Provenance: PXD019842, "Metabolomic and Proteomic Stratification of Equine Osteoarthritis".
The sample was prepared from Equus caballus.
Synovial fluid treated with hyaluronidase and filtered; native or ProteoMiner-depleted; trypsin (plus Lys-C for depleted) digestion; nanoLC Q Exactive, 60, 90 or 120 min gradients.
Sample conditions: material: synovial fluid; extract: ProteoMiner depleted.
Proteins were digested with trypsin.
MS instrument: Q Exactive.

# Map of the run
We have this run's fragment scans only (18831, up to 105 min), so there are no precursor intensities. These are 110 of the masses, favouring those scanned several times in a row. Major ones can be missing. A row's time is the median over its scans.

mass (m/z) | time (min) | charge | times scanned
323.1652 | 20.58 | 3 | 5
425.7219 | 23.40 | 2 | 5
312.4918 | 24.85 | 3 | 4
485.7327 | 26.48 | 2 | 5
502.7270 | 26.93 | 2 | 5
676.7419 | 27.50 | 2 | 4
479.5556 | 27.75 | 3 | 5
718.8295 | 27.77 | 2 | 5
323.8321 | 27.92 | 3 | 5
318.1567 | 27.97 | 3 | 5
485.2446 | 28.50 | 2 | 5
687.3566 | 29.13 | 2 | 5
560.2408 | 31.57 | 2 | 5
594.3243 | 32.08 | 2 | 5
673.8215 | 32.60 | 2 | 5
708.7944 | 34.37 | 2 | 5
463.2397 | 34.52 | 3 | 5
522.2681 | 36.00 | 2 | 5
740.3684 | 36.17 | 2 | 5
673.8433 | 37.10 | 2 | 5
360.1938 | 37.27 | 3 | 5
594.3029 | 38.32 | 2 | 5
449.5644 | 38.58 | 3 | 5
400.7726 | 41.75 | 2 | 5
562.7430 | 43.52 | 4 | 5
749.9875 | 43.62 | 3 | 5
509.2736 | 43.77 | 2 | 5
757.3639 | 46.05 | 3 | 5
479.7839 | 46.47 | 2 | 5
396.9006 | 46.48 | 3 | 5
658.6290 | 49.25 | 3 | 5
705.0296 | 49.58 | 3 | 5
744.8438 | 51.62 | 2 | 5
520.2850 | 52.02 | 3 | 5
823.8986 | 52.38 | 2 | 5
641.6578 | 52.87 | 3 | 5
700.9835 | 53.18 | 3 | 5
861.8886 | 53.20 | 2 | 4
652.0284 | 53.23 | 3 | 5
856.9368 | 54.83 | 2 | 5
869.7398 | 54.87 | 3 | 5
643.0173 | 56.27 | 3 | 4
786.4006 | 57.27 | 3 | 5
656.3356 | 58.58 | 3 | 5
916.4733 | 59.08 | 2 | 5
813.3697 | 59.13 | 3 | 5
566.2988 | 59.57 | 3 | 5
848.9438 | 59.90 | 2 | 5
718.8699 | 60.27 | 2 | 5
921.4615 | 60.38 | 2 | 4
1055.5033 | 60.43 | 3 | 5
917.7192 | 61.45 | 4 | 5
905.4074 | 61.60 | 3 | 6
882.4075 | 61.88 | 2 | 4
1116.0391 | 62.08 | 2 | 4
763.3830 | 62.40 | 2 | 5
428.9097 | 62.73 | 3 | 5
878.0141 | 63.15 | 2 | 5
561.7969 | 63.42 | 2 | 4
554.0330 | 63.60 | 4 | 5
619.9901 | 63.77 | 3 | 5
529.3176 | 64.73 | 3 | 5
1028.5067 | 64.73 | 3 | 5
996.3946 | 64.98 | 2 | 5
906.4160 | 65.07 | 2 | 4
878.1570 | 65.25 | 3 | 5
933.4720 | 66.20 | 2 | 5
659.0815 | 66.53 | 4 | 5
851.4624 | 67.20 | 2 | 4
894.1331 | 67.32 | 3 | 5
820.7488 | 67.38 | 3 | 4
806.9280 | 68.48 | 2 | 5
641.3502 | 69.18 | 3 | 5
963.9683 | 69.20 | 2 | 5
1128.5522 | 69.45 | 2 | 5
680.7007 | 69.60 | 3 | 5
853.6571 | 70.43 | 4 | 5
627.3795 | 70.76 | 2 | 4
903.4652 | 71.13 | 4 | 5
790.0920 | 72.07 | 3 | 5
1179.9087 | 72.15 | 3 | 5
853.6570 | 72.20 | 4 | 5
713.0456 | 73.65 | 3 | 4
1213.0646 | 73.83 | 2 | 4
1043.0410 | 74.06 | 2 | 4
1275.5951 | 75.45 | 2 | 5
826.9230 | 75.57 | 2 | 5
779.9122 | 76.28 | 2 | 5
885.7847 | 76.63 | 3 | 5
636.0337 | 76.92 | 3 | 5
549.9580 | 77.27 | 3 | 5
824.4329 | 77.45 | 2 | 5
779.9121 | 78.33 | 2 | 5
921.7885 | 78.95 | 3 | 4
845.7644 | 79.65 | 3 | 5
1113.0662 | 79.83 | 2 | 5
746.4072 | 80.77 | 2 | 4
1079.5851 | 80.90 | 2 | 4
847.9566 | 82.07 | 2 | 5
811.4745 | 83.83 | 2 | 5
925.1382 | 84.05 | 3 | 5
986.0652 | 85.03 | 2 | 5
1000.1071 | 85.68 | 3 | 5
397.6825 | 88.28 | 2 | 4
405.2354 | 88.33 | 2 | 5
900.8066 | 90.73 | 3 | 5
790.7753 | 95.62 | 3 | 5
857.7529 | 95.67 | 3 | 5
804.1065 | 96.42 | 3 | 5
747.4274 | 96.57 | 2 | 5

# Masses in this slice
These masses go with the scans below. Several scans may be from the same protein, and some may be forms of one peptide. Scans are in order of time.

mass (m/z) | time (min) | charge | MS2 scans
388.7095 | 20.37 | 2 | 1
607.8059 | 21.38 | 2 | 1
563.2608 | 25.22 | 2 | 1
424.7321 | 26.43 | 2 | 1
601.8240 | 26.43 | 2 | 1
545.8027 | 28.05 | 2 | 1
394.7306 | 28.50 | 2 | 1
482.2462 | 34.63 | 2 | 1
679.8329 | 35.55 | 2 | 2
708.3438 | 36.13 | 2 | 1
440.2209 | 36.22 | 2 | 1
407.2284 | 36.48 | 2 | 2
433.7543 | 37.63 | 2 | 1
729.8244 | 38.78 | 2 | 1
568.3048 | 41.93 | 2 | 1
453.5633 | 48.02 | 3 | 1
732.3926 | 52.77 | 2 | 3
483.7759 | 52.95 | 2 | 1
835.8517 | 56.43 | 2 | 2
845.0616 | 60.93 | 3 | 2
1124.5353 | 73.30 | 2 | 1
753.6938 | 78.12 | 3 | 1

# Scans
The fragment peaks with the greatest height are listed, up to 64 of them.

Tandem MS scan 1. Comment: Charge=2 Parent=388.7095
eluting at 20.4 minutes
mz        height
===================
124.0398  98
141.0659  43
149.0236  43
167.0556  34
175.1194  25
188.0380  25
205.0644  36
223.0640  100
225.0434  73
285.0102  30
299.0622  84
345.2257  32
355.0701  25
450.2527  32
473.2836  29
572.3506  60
Suggested sequence: GM[Oxidation]VQAVR [0.99]
Peak annotations: 175.1194 -> y1; 345.2257 -> y3; 473.2836 -> y4; 572.3506 -> y5; 205.0644 -> b2; 141.0659 -> b2-CH4SO

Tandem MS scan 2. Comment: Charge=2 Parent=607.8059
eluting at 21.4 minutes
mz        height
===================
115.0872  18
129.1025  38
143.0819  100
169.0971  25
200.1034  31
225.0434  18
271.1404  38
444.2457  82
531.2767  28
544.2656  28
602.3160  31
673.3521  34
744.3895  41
Suggested sequence: AAAGAEAAASPAEK [0.99]
Peak annotations: 444.2457 -> y4; 531.2767 -> y5; 602.3160 -> y6; 673.3521 -> y7; 744.3895 -> y8; 143.0819 -> b2; 271.1404 -> b4; 129.1025 -> y1-H2O; 115.0872 -> a2; 169.0971 -> int PA; 200.1034 -> int AAG

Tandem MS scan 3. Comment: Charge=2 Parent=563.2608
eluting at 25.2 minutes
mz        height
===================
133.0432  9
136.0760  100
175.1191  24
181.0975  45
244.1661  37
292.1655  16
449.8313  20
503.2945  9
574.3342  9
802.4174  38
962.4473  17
Suggested sequence: YC[Carbamidomethyl]NNATNLR [0.99]
Peak annotations: 175.1191 -> y1; 503.2945 -> y4; 574.3342 -> y5; 802.4174 -> y7; 962.4473 -> y8; 133.0432 -> Imm-C(cam); 136.0760 -> Imm-Y

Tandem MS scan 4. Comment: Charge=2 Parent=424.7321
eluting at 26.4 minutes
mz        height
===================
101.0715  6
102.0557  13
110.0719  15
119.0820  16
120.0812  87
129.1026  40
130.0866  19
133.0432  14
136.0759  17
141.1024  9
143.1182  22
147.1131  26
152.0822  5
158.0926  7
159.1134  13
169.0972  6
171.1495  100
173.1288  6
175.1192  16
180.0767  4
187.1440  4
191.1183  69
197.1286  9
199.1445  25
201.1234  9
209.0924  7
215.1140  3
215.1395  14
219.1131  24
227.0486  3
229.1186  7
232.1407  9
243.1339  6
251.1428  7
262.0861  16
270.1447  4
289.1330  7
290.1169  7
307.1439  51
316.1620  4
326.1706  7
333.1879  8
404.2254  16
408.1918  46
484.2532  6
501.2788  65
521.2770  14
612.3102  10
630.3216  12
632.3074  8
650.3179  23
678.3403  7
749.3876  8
Suggested sequence: VVEITC[Carbamidomethyl]K [0.99]
Peak annotations: 147.1131 -> y1; 307.1439 -> y2; 408.1918 -> y3; 521.2770 -> y4; 650.3179 -> y5; 749.3876 -> y6; 199.1445 -> b2; 129.1026 -> y1-H2O; 130.0866 -> y1-NH3; 289.1330 -> y2-H2O; 290.1169 -> y2-NH3; 632.3074 -> y5-H2O; 171.1495 -> a2; 102.0557 -> Imm-E; 133.0432 -> Imm-C(cam)

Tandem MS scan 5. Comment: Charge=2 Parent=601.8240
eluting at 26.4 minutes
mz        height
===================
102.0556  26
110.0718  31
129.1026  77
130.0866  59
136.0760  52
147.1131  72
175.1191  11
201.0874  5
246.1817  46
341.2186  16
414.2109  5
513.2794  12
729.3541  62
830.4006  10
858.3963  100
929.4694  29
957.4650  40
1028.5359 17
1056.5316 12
Suggested sequence: RQEVTDEVVK [0.99]
Peak annotations: 147.1131 -> y1; 246.1817 -> y2; 414.2109 -> b3; 513.2794 -> b4; 729.3541 -> b6; 858.3963 -> b7; 957.4650 -> b8; 1056.5316 -> b9; 129.1026 -> y1-H2O; 130.0866 -> y1-NH3; 1028.5359 -> y9-H2O; 830.4006 -> a7; 929.4694 -> a8; 102.0556 -> Imm-E

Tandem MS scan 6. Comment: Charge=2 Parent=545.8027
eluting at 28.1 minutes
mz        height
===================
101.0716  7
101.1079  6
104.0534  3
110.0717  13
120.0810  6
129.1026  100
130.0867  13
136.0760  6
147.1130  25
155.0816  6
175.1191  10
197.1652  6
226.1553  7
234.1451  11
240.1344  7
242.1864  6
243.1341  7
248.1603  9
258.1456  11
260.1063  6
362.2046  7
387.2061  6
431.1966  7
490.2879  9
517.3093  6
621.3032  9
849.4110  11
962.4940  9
Suggested sequence: KLEVMQSQK [0.99]
Peak annotations: 147.1130 -> y1; 362.2046 -> y3; 621.3032 -> y5; 849.4110 -> y7; 962.4940 -> y8; 242.1864 -> b2; 129.1026 -> y1-H2O; 130.0867 -> y1-NH3; 258.1456 -> y2-NH3; 101.1079 -> a1; 101.0716 -> Imm-Q; 104.0534 -> Imm-M

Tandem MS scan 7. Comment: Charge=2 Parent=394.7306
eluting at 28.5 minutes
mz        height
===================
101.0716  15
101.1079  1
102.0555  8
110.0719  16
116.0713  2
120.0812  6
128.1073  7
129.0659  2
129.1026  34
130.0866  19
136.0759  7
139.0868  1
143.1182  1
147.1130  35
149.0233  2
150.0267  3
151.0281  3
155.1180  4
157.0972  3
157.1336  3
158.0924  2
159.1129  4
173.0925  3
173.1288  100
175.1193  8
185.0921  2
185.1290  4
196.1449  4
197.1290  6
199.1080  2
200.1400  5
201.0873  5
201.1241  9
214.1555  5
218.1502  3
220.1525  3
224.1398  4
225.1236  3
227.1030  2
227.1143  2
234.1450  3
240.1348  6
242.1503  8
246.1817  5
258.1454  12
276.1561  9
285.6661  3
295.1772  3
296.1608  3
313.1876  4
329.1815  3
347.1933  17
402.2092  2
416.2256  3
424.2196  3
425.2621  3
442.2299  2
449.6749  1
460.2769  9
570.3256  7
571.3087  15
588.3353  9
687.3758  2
Suggested sequence: AKEIEAK [0.45] or KEALEAK [0.15]
More than one peptide fits the precursor and some of the fragments.
Peak annotations (best match): 147.1130 -> y1; 218.1502 -> y2; 347.1933 -> y3; 460.2769 -> y4; 200.1400 -> b2; 329.1815 -> b3; 571.3087 -> b5; 129.1026 -> y1-H2O; 130.0866 -> y1-NH3; 201.1241 -> y2-NH3; 101.1079 -> Imm-K; 102.0555 -> Imm-E

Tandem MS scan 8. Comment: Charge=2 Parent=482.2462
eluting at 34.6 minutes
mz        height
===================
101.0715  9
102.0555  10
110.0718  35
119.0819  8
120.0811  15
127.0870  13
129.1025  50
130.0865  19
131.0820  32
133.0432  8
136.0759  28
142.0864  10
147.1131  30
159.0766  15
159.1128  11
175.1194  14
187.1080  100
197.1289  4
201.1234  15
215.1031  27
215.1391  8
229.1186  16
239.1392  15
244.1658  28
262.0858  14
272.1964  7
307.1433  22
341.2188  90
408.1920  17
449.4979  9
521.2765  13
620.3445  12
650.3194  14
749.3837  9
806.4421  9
Compared with scan 4, the neutral mass is about 115.03 Da heavier. The peaks in common include scan 4's y1, y2, y3, y4, y5 and y6.
Suggested sequence: DVVEITC[Carbamidomethyl]K [0.99]
Peak annotations: 147.1131 -> y1; 307.1433 -> y2; 408.1920 -> y3; 521.2765 -> y4; 650.3194 -> y5; 749.3837 -> y6; 215.1031 -> b2; 129.1025 -> y1-H2O; 130.0865 -> y1-NH3; 187.1080 -> a2; 102.0555 -> Imm-E; 133.0432 -> Imm-C(cam)

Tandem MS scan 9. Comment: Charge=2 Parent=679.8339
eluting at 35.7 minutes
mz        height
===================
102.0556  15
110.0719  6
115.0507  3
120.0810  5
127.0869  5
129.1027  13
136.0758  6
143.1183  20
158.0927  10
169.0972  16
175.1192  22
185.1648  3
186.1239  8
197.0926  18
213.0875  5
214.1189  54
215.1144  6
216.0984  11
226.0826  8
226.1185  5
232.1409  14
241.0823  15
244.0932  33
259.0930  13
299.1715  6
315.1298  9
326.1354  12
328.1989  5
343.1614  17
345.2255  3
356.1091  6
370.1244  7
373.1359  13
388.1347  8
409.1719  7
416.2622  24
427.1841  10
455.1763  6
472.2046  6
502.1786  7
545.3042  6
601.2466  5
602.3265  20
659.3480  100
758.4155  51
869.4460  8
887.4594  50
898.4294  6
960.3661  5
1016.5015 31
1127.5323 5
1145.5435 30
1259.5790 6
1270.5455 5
Suggested sequence: VNEEEVGGEALGR [0.99]
Peak annotations: 175.1192 -> y1; 232.1409 -> y2; 345.2255 -> y3; 416.2622 -> y4; 545.3042 -> y5; 602.3265 -> y6; 659.3480 -> y7; 758.4155 -> y8; 887.4594 -> y9; 1016.5015 -> y10; 1145.5435 -> y11; 1259.5790 -> y12; 214.1189 -> b2; 343.1614 -> b3; 472.2046 -> b4; 601.2466 -> b5; 1127.5323 -> b11; 158.0927 -> y1-NH3; 215.1144 -> y2-NH3; 328.1989 -> y3-NH3; 869.4460 -> y9-H2O; 197.0926 -> b2-NH3; 326.1354 -> b3-NH3; 455.1763 -> b4-NH3; 186.1239 -> a2; 115.0507 -> int GG; 216.0984 -> int NE-CO; 226.0826 -> int NE-H2O; 241.0823 -> int EE-H2O; 244.0932 -> int NE; 259.0930 -> int EE; 315.1298 -> int GGEA; 370.1244 -> int EEE-H2O; 373.1359 -> int NEE; 388.1347 -> int EEE; 502.1786 -> int NEEE; 102.0556 -> Imm-E

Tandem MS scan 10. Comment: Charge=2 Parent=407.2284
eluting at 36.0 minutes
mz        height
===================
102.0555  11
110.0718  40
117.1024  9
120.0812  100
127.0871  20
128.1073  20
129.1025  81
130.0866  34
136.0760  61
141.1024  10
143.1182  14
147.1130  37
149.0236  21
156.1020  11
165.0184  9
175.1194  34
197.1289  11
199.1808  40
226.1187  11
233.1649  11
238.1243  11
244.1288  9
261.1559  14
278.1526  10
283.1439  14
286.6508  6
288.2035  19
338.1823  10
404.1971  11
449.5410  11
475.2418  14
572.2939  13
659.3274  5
Suggested sequence: unassigned

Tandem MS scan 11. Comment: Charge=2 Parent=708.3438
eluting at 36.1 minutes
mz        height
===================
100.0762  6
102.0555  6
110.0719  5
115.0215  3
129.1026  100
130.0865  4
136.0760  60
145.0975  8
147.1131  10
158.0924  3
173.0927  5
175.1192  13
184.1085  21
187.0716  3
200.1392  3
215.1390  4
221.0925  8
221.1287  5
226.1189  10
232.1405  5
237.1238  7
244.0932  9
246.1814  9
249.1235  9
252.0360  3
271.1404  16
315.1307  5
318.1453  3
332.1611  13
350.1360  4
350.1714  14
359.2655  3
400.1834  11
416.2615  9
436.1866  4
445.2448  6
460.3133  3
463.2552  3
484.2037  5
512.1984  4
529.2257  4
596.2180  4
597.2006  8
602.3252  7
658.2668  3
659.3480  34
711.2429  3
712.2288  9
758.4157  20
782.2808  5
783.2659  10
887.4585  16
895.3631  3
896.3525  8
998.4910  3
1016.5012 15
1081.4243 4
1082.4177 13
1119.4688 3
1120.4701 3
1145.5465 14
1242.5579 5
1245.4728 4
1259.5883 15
Against scan 9, this peptide measures about 57.02 Da heavier. Recurring here: that scan's y4, y6, y7, y8, y9, y10, y11 and y12. Moved by the same mass: that scan's b2 to 271.1404, b3 to 400.1834, b4 to 529.2257, b5 to 658.2668.
Suggested sequence: [Carbamidomethyl]-VNEEEVGGEALGR [0.85]
Peak annotations: 175.1192 -> y1; 232.1405 -> y2; 416.2615 -> y4; 602.3252 -> y6; 659.3480 -> y7; 758.4157 -> y8; 887.4585 -> y9; 1016.5012 -> y10; 1145.5465 -> y11; 1259.5883 -> y12; 271.1404 -> b2; 400.1834 -> b3; 529.2257 -> b4; 658.2668 -> b5; 158.0924 -> y1-NH3; 998.4910 -> y10-H2O; 1242.5579 -> y12-NH3; 512.1984 -> b4-NH3; 129.1026 -> a1; 187.0716 -> int GE; 244.0932 -> int NE; 315.1307 -> int GGEA; 102.0555 -> Imm-E

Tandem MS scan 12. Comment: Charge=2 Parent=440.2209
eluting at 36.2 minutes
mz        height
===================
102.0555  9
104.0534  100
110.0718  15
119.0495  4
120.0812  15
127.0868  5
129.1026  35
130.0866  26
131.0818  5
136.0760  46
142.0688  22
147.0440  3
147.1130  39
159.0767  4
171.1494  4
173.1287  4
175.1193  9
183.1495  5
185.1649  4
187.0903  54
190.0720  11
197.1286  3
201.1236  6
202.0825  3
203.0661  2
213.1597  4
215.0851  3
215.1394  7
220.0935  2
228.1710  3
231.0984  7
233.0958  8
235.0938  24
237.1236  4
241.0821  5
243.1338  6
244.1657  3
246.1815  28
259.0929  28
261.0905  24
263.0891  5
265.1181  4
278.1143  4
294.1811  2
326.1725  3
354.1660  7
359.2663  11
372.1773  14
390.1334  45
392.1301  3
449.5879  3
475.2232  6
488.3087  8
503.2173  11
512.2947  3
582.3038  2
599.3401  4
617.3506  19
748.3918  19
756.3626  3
Suggested sequence: MMEEIVK [0.99]
Peak annotations: 147.1130 -> y1; 246.1815 -> y2; 359.2663 -> y3; 488.3087 -> y4; 617.3506 -> y5; 748.3918 -> y6; 263.0891 -> b2; 392.1301 -> b3; 129.1026 -> y1-H2O; 130.0866 -> y1-NH3; 228.1710 -> y2-H2O; 599.3401 -> y5-H2O; 235.0938 -> a2; 354.1660 -> int EEI-H2O; 372.1773 -> int EEI; 390.1334 -> int MEE; 503.2173 -> int MEEI; 102.0555 -> Imm-E; 104.0534 -> Imm-M

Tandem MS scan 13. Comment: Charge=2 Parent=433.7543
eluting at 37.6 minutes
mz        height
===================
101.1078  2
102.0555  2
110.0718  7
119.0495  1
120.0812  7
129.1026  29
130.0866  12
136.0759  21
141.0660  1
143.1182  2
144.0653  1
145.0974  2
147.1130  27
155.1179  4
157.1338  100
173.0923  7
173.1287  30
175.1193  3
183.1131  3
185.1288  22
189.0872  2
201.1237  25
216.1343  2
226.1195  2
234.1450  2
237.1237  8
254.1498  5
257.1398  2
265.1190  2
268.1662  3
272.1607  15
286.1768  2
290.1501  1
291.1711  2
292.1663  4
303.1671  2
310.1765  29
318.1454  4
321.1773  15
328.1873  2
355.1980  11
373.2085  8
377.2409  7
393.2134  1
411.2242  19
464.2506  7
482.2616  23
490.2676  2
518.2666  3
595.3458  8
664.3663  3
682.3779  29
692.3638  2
Suggested sequence: ALSIATYK [0.99]
Peak annotations: 147.1130 -> y1; 310.1765 -> y2; 411.2242 -> y3; 482.2616 -> y4; 595.3458 -> y5; 682.3779 -> y6; 185.1288 -> b2; 272.1607 -> b3; 129.1026 -> y1-H2O; 130.0866 -> y1-NH3; 292.1663 -> y2-H2O; 393.2134 -> y3-H2O; 464.2506 -> y4-H2O; 664.3663 -> y6-H2O; 254.1498 -> b3-H2O; 157.1338 -> a2; 145.0974 -> int AT-CO; 173.0923 -> int AT; 173.1287 -> int LS-CO; 183.1131 -> int LS-H2O; 201.1237 -> int LS; 237.1237 -> int TY-CO; 265.1190 -> int TY; 268.1662 -> int IAT-H2O; 286.1768 -> int IAT; 373.2085 -> int SIAT; 101.1078 -> Imm-K; 136.0759 -> Imm-Y

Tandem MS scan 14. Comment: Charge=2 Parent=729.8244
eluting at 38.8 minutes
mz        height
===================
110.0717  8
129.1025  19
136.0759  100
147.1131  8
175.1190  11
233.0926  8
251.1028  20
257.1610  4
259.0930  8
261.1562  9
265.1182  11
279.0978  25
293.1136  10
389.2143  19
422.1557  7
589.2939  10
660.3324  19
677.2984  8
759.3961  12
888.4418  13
Suggested sequence: YDYEEVAAEGANK [0.99]
Peak annotations: 147.1131 -> y1; 261.1562 -> y2; 389.2143 -> y4; 589.2939 -> y6; 660.3324 -> y7; 759.3961 -> y8; 888.4418 -> y9; 279.0978 -> b2; 129.1025 -> y1-H2O; 251.1028 -> a2; 259.0930 -> int EE; 265.1182 -> int YE-CO; 293.1136 -> int YE; 422.1557 -> int YEE; 136.0759 -> Imm-Y

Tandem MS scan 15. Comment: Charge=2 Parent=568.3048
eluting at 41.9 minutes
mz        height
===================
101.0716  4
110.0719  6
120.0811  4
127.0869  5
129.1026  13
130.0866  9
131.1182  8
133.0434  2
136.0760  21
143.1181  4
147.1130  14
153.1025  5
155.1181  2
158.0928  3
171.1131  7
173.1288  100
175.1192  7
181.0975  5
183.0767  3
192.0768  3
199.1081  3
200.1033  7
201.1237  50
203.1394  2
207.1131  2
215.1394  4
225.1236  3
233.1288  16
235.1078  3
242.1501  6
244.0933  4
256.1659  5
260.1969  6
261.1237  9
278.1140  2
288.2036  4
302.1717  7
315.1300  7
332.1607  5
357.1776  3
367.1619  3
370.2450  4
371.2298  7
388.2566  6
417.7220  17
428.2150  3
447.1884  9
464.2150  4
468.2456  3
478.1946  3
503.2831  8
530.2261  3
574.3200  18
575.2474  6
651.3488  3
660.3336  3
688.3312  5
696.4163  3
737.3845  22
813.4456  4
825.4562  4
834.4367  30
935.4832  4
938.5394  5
Suggested sequence: SLTPYADQLK [0.99]
Peak annotations: 147.1130 -> y1; 260.1969 -> y2; 388.2566 -> y3; 503.2831 -> y4; 574.3200 -> y5; 737.3845 -> y6; 834.4367 -> y7; 417.7220 -> y7^2+; 935.4832 -> y8; 468.2456 -> y8^2+; 201.1237 -> b2; 302.1717 -> b3; 129.1026 -> y1-H2O; 130.0866 -> y1-NH3; 370.2450 -> y3-H2O; 371.2298 -> y3-NH3; 173.1288 -> a2; 171.1131 -> int TP-CO; 181.0975 -> int TP-H2O; 199.1081 -> int TP; 207.1131 -> int YA-CO; 215.1394 -> int LT; 233.1288 -> int PY-CO; 235.1078 -> int YA; 242.1501 -> int QL; 244.0933 -> int DQ; 261.1237 -> int PY; 315.1300 -> int ADQ; 332.1607 -> int PYA; 357.1776 -> int DQL; 428.2150 -> int ADQL; 447.1884 -> int PYAD; 478.1946 -> int YADQ; 575.2474 -> int PYADQ; 688.3312 -> int PYADQL; 101.0716 -> Imm-Q; 136.0760 -> Imm-Y

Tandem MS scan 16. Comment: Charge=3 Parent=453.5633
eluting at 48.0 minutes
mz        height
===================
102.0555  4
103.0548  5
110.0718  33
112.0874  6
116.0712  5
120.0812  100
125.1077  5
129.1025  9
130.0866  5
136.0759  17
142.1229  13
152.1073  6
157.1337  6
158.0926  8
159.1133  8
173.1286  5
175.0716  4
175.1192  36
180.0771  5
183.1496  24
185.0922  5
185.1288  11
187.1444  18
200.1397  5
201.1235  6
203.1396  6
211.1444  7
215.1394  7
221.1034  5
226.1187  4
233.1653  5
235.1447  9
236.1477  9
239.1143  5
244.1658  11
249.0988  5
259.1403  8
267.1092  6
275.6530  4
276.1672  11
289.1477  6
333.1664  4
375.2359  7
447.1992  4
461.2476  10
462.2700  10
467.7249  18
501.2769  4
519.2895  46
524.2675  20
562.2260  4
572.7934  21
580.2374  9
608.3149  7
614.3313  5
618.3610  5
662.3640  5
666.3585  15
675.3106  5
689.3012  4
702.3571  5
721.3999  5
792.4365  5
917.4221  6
Suggested sequence: DPEHTLFGSVTR [0.99]
Peak annotations: 175.1192 -> y1; 276.1672 -> y2; 375.2359 -> y3; 462.2700 -> y4; 519.2895 -> y5; 666.3585 -> y6; 580.2374 -> b5; 158.0926 -> y1-NH3; 259.1403 -> y2-NH3; 501.2769 -> y5-H2O; 562.2260 -> b5-H2O; 675.3106 -> b6-H2O; 185.0922 -> a2; 173.1286 -> int VT-CO; 187.1444 -> int TL-CO; 201.1235 -> int VT; 215.1394 -> int TL; 221.1034 -> int HT-H2O; 239.1143 -> int HT; 249.0988 -> int EH-H2O; 267.1092 -> int EH; 102.0555 -> Imm-E; 110.0718 -> Imm-H; 112.0874 -> Imm-R-NH3; 120.0812 -> Imm-F

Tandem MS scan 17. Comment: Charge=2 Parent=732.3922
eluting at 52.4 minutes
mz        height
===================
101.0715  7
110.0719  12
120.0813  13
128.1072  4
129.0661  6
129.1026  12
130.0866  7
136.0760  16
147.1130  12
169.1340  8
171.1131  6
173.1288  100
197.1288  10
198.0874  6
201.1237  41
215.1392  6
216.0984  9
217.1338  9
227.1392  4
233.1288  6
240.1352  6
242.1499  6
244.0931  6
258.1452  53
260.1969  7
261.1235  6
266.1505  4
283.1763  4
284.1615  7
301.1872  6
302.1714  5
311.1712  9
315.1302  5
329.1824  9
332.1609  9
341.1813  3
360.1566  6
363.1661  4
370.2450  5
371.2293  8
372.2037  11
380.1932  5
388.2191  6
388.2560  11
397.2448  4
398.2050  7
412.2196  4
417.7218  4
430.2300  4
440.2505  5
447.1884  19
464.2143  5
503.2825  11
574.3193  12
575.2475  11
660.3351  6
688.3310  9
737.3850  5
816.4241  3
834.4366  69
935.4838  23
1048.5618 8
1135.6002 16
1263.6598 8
Relative to scan 15, the neutral mass is about 328.17 Da heavier. The peaks in common include that scan's y2, y3, y4, y5, y6, y7, y7^2+ and y8.
Suggested sequence: SLGASLTPYADQLK [0.99]
Peak annotations: 147.1130 -> y1; 260.1969 -> y2; 388.2560 -> y3; 503.2825 -> y4; 574.3193 -> y5; 737.3850 -> y6; 834.4366 -> y7; 417.7218 -> y7^2+; 935.4838 -> y8; 1048.5618 -> y9; 1135.6002 -> y10; 1263.6598 -> y12; 201.1237 -> b2; 258.1452 -> b3; 329.1824 -> b4; 129.1026 -> y1-H2O; 130.0866 -> y1-NH3; 370.2450 -> y3-H2O; 371.2293 -> y3-NH3; 816.4241 -> y7-H2O; 240.1352 -> b3-H2O; 311.1712 -> b4-H2O; 398.2050 -> b5-H2O; 173.1288 -> a2; 301.1872 -> a4; 129.0661 -> int GA; 171.1131 -> int LG; 197.1288 -> int LT-H2O; 198.0874 -> int GAS-H2O; 215.1392 -> int LT; 216.0984 -> int GAS; 233.1288 -> int PY-CO; 242.1499 -> int QL; 244.0931 -> int DQ; 261.1235 -> int PY; 284.1615 -> int SLT-H2O; 302.1714 -> int SLT; 315.1302 -> int ADQ; 332.1609 -> int PYA; 447.1884 -> int PYAD; 575.2475 -> int PYADQ; 688.3310 -> int PYADQL; 101.0715 -> Imm-Q; 136.0760 -> Imm-Y

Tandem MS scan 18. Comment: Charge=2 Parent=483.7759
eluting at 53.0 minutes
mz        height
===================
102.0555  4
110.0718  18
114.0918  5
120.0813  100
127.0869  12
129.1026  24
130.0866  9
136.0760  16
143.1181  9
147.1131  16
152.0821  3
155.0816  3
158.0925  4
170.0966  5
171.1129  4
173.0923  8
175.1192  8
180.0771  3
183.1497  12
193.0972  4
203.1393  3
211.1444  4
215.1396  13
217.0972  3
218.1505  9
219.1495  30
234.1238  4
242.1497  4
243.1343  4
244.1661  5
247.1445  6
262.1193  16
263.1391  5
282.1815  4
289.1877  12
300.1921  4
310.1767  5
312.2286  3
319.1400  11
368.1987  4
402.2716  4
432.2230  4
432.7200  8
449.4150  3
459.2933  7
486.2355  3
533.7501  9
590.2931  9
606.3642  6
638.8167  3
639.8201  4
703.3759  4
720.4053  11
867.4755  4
Suggested sequence: VFNFGLAAK [0.99]
Peak annotations: 147.1131 -> y1; 218.1505 -> y2; 289.1877 -> y3; 402.2716 -> y4; 459.2933 -> y5; 606.3642 -> y6; 720.4053 -> y7; 867.4755 -> y8; 247.1445 -> b2; 129.1026 -> y1-H2O; 130.0866 -> y1-NH3; 703.3759 -> y7-NH3; 219.1495 -> a2; 143.1181 -> int GL-CO; 171.1129 -> int GL; 234.1238 -> int FN-CO; 242.1497 -> int GLA; 262.1193 -> int FN; 319.1400 -> int NFG; 432.2230 -> int NFGL; 120.0813 -> Imm-F

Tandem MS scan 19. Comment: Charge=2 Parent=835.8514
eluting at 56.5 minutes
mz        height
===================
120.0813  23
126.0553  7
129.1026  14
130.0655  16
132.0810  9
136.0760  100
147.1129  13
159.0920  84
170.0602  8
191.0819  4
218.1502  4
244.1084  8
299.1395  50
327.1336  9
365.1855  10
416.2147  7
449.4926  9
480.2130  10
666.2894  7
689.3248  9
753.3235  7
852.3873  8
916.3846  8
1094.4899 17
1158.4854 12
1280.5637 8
Suggested sequence: YYWGGQYSWDM[Oxidation]AK [0.99]
Peak annotations: 147.1129 -> y1; 218.1502 -> y2; 365.1855 -> y3; 480.2130 -> y4; 666.2894 -> y5; 753.3235 -> y6; 916.3846 -> y7; 1158.4854 -> y10; 327.1336 -> b2; 129.1026 -> y1-H2O; 416.2147 -> y4-CH4SO; 689.3248 -> y6-CH4SO; 852.3873 -> y7-CH4SO; 1094.4899 -> y10-CH4SO; 1280.5637 -> y11-CH4SO; 299.1395 -> a2; 244.1084 -> int WG; 136.0760 -> Imm-Y; 159.0920 -> Imm-W

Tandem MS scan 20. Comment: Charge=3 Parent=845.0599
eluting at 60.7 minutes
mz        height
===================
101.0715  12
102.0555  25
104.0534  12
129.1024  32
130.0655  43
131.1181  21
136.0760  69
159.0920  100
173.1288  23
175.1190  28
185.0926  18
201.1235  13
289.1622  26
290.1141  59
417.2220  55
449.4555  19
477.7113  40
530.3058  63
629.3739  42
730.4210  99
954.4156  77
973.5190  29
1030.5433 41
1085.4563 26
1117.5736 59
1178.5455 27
Suggested sequence: PYRVYC[Carbamidomethyl]DMTTESGGWTVIQNR [0.99]
Peak annotations: 175.1190 -> y1; 289.1622 -> y2; 530.3058 -> y4; 629.3739 -> y5; 730.4210 -> y6; 973.5190 -> y8; 1030.5433 -> y9; 1117.5736 -> y10; 417.2220 -> b3; 954.4156 -> b7; 477.7113 -> b7^2+; 1085.4563 -> b8; 173.1288 -> int TV-CO; 201.1235 -> int TV; 101.0715 -> Imm-Q; 102.0555 -> Imm-E; 104.0534 -> Imm-M; 136.0760 -> Imm-Y; 159.0920 -> Imm-W

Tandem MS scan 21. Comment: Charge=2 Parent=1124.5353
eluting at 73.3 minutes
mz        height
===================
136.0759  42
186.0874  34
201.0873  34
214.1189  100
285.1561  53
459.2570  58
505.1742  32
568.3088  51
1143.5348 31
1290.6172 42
Suggested sequence: VNAEGSVDSVFSQVC[Carbamidomethyl]THLDAL [0.90]
Peak annotations: 568.3088 -> y5; 1290.6172 -> y11; 214.1189 -> b2; 285.1561 -> b3; 186.0874 -> int NA; 201.0873 -> int AE

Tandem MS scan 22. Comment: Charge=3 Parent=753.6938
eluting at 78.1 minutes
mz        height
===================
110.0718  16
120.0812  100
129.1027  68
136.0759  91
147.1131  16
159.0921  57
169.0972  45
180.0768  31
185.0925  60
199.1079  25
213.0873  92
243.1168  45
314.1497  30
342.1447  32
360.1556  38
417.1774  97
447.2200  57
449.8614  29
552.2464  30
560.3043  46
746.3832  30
Suggested sequence: [Delta:H(2)C(2)]-EGFGYLSPTGTTEFWLGNEK [0.40]
Peak annotations: 147.1131 -> y1; 447.2200 -> y4; 560.3043 -> y5; 746.3832 -> y6; 213.0873 -> b2; 360.1556 -> b3; 417.1774 -> b4; 129.1027 -> y1-H2O; 342.1447 -> b3-H2O; 185.0925 -> a2; 199.1079 -> int PT; 120.0812 -> Imm-F; 136.0759 -> Imm-Y; 159.0921 -> Imm-W

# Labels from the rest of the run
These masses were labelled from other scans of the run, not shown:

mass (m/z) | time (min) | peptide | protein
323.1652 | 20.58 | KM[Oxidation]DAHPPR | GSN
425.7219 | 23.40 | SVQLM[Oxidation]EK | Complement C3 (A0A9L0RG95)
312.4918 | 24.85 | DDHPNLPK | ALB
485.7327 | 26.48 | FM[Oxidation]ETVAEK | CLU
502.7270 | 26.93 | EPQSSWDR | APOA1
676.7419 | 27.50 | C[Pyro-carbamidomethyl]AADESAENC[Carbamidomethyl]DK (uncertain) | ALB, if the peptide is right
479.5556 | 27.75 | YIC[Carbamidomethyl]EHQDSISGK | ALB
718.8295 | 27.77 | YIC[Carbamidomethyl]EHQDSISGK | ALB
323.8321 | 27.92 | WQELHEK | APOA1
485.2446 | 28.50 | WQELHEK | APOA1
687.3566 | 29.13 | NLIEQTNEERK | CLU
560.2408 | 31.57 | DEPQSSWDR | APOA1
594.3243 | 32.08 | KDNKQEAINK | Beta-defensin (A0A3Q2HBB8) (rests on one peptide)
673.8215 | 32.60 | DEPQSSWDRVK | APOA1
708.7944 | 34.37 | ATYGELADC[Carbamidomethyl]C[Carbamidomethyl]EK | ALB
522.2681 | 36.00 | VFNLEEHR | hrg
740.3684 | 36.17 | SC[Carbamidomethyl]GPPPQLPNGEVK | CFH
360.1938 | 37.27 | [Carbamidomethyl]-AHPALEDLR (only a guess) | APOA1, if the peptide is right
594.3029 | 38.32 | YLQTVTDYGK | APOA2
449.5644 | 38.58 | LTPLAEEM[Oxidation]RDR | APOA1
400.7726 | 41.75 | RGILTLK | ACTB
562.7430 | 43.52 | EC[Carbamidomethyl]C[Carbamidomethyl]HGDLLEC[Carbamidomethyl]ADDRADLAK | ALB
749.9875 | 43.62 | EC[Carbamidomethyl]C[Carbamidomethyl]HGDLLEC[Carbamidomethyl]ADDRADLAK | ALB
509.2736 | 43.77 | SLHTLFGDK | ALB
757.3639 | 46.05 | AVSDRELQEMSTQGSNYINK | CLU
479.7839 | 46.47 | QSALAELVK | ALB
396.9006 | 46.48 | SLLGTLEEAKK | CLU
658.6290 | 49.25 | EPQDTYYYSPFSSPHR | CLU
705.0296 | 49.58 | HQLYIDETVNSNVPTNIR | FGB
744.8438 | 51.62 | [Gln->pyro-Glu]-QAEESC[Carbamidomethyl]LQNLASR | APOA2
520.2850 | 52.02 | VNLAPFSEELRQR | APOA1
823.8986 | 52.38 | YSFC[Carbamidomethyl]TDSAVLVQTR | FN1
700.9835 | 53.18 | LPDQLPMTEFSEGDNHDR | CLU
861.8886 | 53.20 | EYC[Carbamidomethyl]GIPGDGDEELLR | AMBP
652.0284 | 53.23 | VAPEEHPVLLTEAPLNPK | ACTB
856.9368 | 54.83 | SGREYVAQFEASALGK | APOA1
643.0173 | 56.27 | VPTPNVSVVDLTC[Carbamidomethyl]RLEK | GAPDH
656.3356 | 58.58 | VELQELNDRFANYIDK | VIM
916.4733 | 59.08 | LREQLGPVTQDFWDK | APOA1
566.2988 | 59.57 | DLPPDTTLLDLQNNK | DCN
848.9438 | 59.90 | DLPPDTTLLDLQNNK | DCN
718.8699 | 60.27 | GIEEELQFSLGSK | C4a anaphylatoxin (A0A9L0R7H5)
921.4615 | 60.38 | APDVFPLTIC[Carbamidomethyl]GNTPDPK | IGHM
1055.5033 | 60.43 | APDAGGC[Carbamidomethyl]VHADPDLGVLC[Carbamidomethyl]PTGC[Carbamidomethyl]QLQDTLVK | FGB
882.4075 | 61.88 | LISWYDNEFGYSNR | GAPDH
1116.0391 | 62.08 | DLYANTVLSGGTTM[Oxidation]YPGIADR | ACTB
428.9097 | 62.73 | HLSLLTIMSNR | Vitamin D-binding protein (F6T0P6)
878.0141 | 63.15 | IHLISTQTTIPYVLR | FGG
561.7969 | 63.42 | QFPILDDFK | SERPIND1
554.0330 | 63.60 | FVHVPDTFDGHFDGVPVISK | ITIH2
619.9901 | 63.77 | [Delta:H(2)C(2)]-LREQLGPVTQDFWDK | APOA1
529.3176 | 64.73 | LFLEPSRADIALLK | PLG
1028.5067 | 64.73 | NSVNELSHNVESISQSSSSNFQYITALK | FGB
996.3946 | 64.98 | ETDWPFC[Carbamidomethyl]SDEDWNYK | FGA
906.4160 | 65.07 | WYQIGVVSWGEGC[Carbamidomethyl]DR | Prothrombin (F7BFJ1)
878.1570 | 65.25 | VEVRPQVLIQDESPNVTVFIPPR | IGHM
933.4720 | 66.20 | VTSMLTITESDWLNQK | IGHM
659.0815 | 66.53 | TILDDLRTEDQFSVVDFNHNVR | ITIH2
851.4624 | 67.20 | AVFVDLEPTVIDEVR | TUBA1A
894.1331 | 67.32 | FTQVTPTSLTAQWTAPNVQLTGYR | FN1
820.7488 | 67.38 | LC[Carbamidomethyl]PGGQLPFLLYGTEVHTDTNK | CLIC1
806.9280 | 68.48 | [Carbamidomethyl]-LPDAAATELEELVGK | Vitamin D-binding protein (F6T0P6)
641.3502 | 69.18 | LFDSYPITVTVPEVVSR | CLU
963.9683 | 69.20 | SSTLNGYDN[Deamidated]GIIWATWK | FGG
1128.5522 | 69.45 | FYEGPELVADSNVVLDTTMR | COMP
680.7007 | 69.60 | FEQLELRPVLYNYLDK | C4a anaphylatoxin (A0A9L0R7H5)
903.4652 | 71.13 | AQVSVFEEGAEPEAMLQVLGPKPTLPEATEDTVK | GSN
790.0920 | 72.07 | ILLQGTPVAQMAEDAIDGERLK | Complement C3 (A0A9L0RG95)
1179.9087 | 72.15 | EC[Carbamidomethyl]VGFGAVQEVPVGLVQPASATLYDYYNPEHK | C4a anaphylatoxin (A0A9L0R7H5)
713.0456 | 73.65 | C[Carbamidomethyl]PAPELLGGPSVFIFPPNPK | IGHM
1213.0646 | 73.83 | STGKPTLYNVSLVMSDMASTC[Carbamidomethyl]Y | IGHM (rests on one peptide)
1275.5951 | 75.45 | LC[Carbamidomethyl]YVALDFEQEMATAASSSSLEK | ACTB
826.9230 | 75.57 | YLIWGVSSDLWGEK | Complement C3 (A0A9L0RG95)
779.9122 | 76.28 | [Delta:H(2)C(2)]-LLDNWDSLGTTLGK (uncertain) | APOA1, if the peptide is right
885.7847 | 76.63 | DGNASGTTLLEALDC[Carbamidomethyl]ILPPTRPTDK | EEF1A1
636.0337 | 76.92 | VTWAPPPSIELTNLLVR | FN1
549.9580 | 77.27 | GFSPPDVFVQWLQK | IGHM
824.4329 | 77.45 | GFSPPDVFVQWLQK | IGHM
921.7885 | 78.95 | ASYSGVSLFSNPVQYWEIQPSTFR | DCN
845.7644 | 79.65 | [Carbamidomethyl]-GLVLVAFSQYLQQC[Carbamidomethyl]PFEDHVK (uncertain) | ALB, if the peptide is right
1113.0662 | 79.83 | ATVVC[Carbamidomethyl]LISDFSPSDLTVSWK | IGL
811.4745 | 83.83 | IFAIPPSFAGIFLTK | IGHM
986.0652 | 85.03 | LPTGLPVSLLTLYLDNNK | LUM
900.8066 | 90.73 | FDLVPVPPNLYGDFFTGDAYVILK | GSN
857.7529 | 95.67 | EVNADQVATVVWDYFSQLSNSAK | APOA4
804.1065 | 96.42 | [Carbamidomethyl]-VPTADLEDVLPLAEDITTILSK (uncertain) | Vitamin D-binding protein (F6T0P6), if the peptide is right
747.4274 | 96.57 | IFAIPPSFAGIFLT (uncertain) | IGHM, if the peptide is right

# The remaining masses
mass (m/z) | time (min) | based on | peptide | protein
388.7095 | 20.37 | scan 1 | GM[Oxidation]VQAVR | ALDH1L1
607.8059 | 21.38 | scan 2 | AAAGAEAAASPAEK | MARCKS
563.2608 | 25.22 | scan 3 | YC[Carbamidomethyl]NNATNLR | CYBB
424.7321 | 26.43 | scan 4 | VVEITC[Carbamidomethyl]K | C1S
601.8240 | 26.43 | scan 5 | RQEVTDEVVK | WARS1
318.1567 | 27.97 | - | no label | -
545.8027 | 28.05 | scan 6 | KLEVMQSQK | PTPN6
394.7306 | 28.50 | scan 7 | AKEIEAK (only a guess) | -
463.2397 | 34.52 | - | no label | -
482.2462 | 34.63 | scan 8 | DVVEITC[Carbamidomethyl]K | C1S
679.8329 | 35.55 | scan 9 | VNEEEVGGEALGR | HBB (or a close relative)
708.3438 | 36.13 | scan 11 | [Carbamidomethyl]-VNEEEVGGEALGR | HBB (or a close relative)
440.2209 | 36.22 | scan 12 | MMEEIVK | FGG
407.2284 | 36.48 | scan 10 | no label | -
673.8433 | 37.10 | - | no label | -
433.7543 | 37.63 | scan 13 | ALSIATYK | SMB domain-containing protein (F6VTD3)
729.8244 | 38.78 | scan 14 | YDYEEVAAEGANK | PGM1
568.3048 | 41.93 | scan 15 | SLTPYADQLK | APOA4
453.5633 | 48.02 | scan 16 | DPEHTLFGSVTR | C1S
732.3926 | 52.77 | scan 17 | SLGASLTPYADQLK | APOA4
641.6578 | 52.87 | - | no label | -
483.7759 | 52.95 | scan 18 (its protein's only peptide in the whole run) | VFNFGLAAK | AIG1-type G domain-containing protein (A0A3Q2L588) (rests on one peptide)
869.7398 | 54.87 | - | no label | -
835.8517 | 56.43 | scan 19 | YYWGGQYSWDM[Oxidation]AK | FGB
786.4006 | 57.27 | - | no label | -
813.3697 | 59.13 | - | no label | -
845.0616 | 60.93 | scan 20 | PYRVYC[Carbamidomethyl]DMTTESGGWTVIQNR | FGB
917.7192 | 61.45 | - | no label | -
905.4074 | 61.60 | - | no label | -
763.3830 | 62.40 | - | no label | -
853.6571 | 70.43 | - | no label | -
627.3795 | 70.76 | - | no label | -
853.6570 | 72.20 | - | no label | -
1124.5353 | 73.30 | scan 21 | VNAEGSVDSVFSQVC[Carbamidomethyl]THLDAL | AK1
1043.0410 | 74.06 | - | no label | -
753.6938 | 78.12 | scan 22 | [Delta:H(2)C(2)]-EGFGYLSPTGTTEFWLGNEK (only a guess) | FGG, if the peptide is right
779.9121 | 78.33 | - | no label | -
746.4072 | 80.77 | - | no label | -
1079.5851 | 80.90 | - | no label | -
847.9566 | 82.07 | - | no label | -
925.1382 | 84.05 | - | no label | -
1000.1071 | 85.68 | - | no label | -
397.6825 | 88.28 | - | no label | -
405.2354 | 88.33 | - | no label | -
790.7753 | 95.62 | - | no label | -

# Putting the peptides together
- Scans 4, 8 and 16: 3 peptides of Complement C1s subcomponent (C1S, A0A9L0SXE9). These scans cover residues 336-343 and 393-404 of its 710 residues.
- Scans 15 and 17: 2 peptides of Apolipoprotein A-IV (APOA4, A0A5F5PEE6). These scans cover residues 174-187 of its 381 residues.
- Scans 19 and 20: 2 peptides of Fibrinogen beta chain (FGB, F6PH38). These scans cover residues 269-289 and 450-462 of its 495 residues.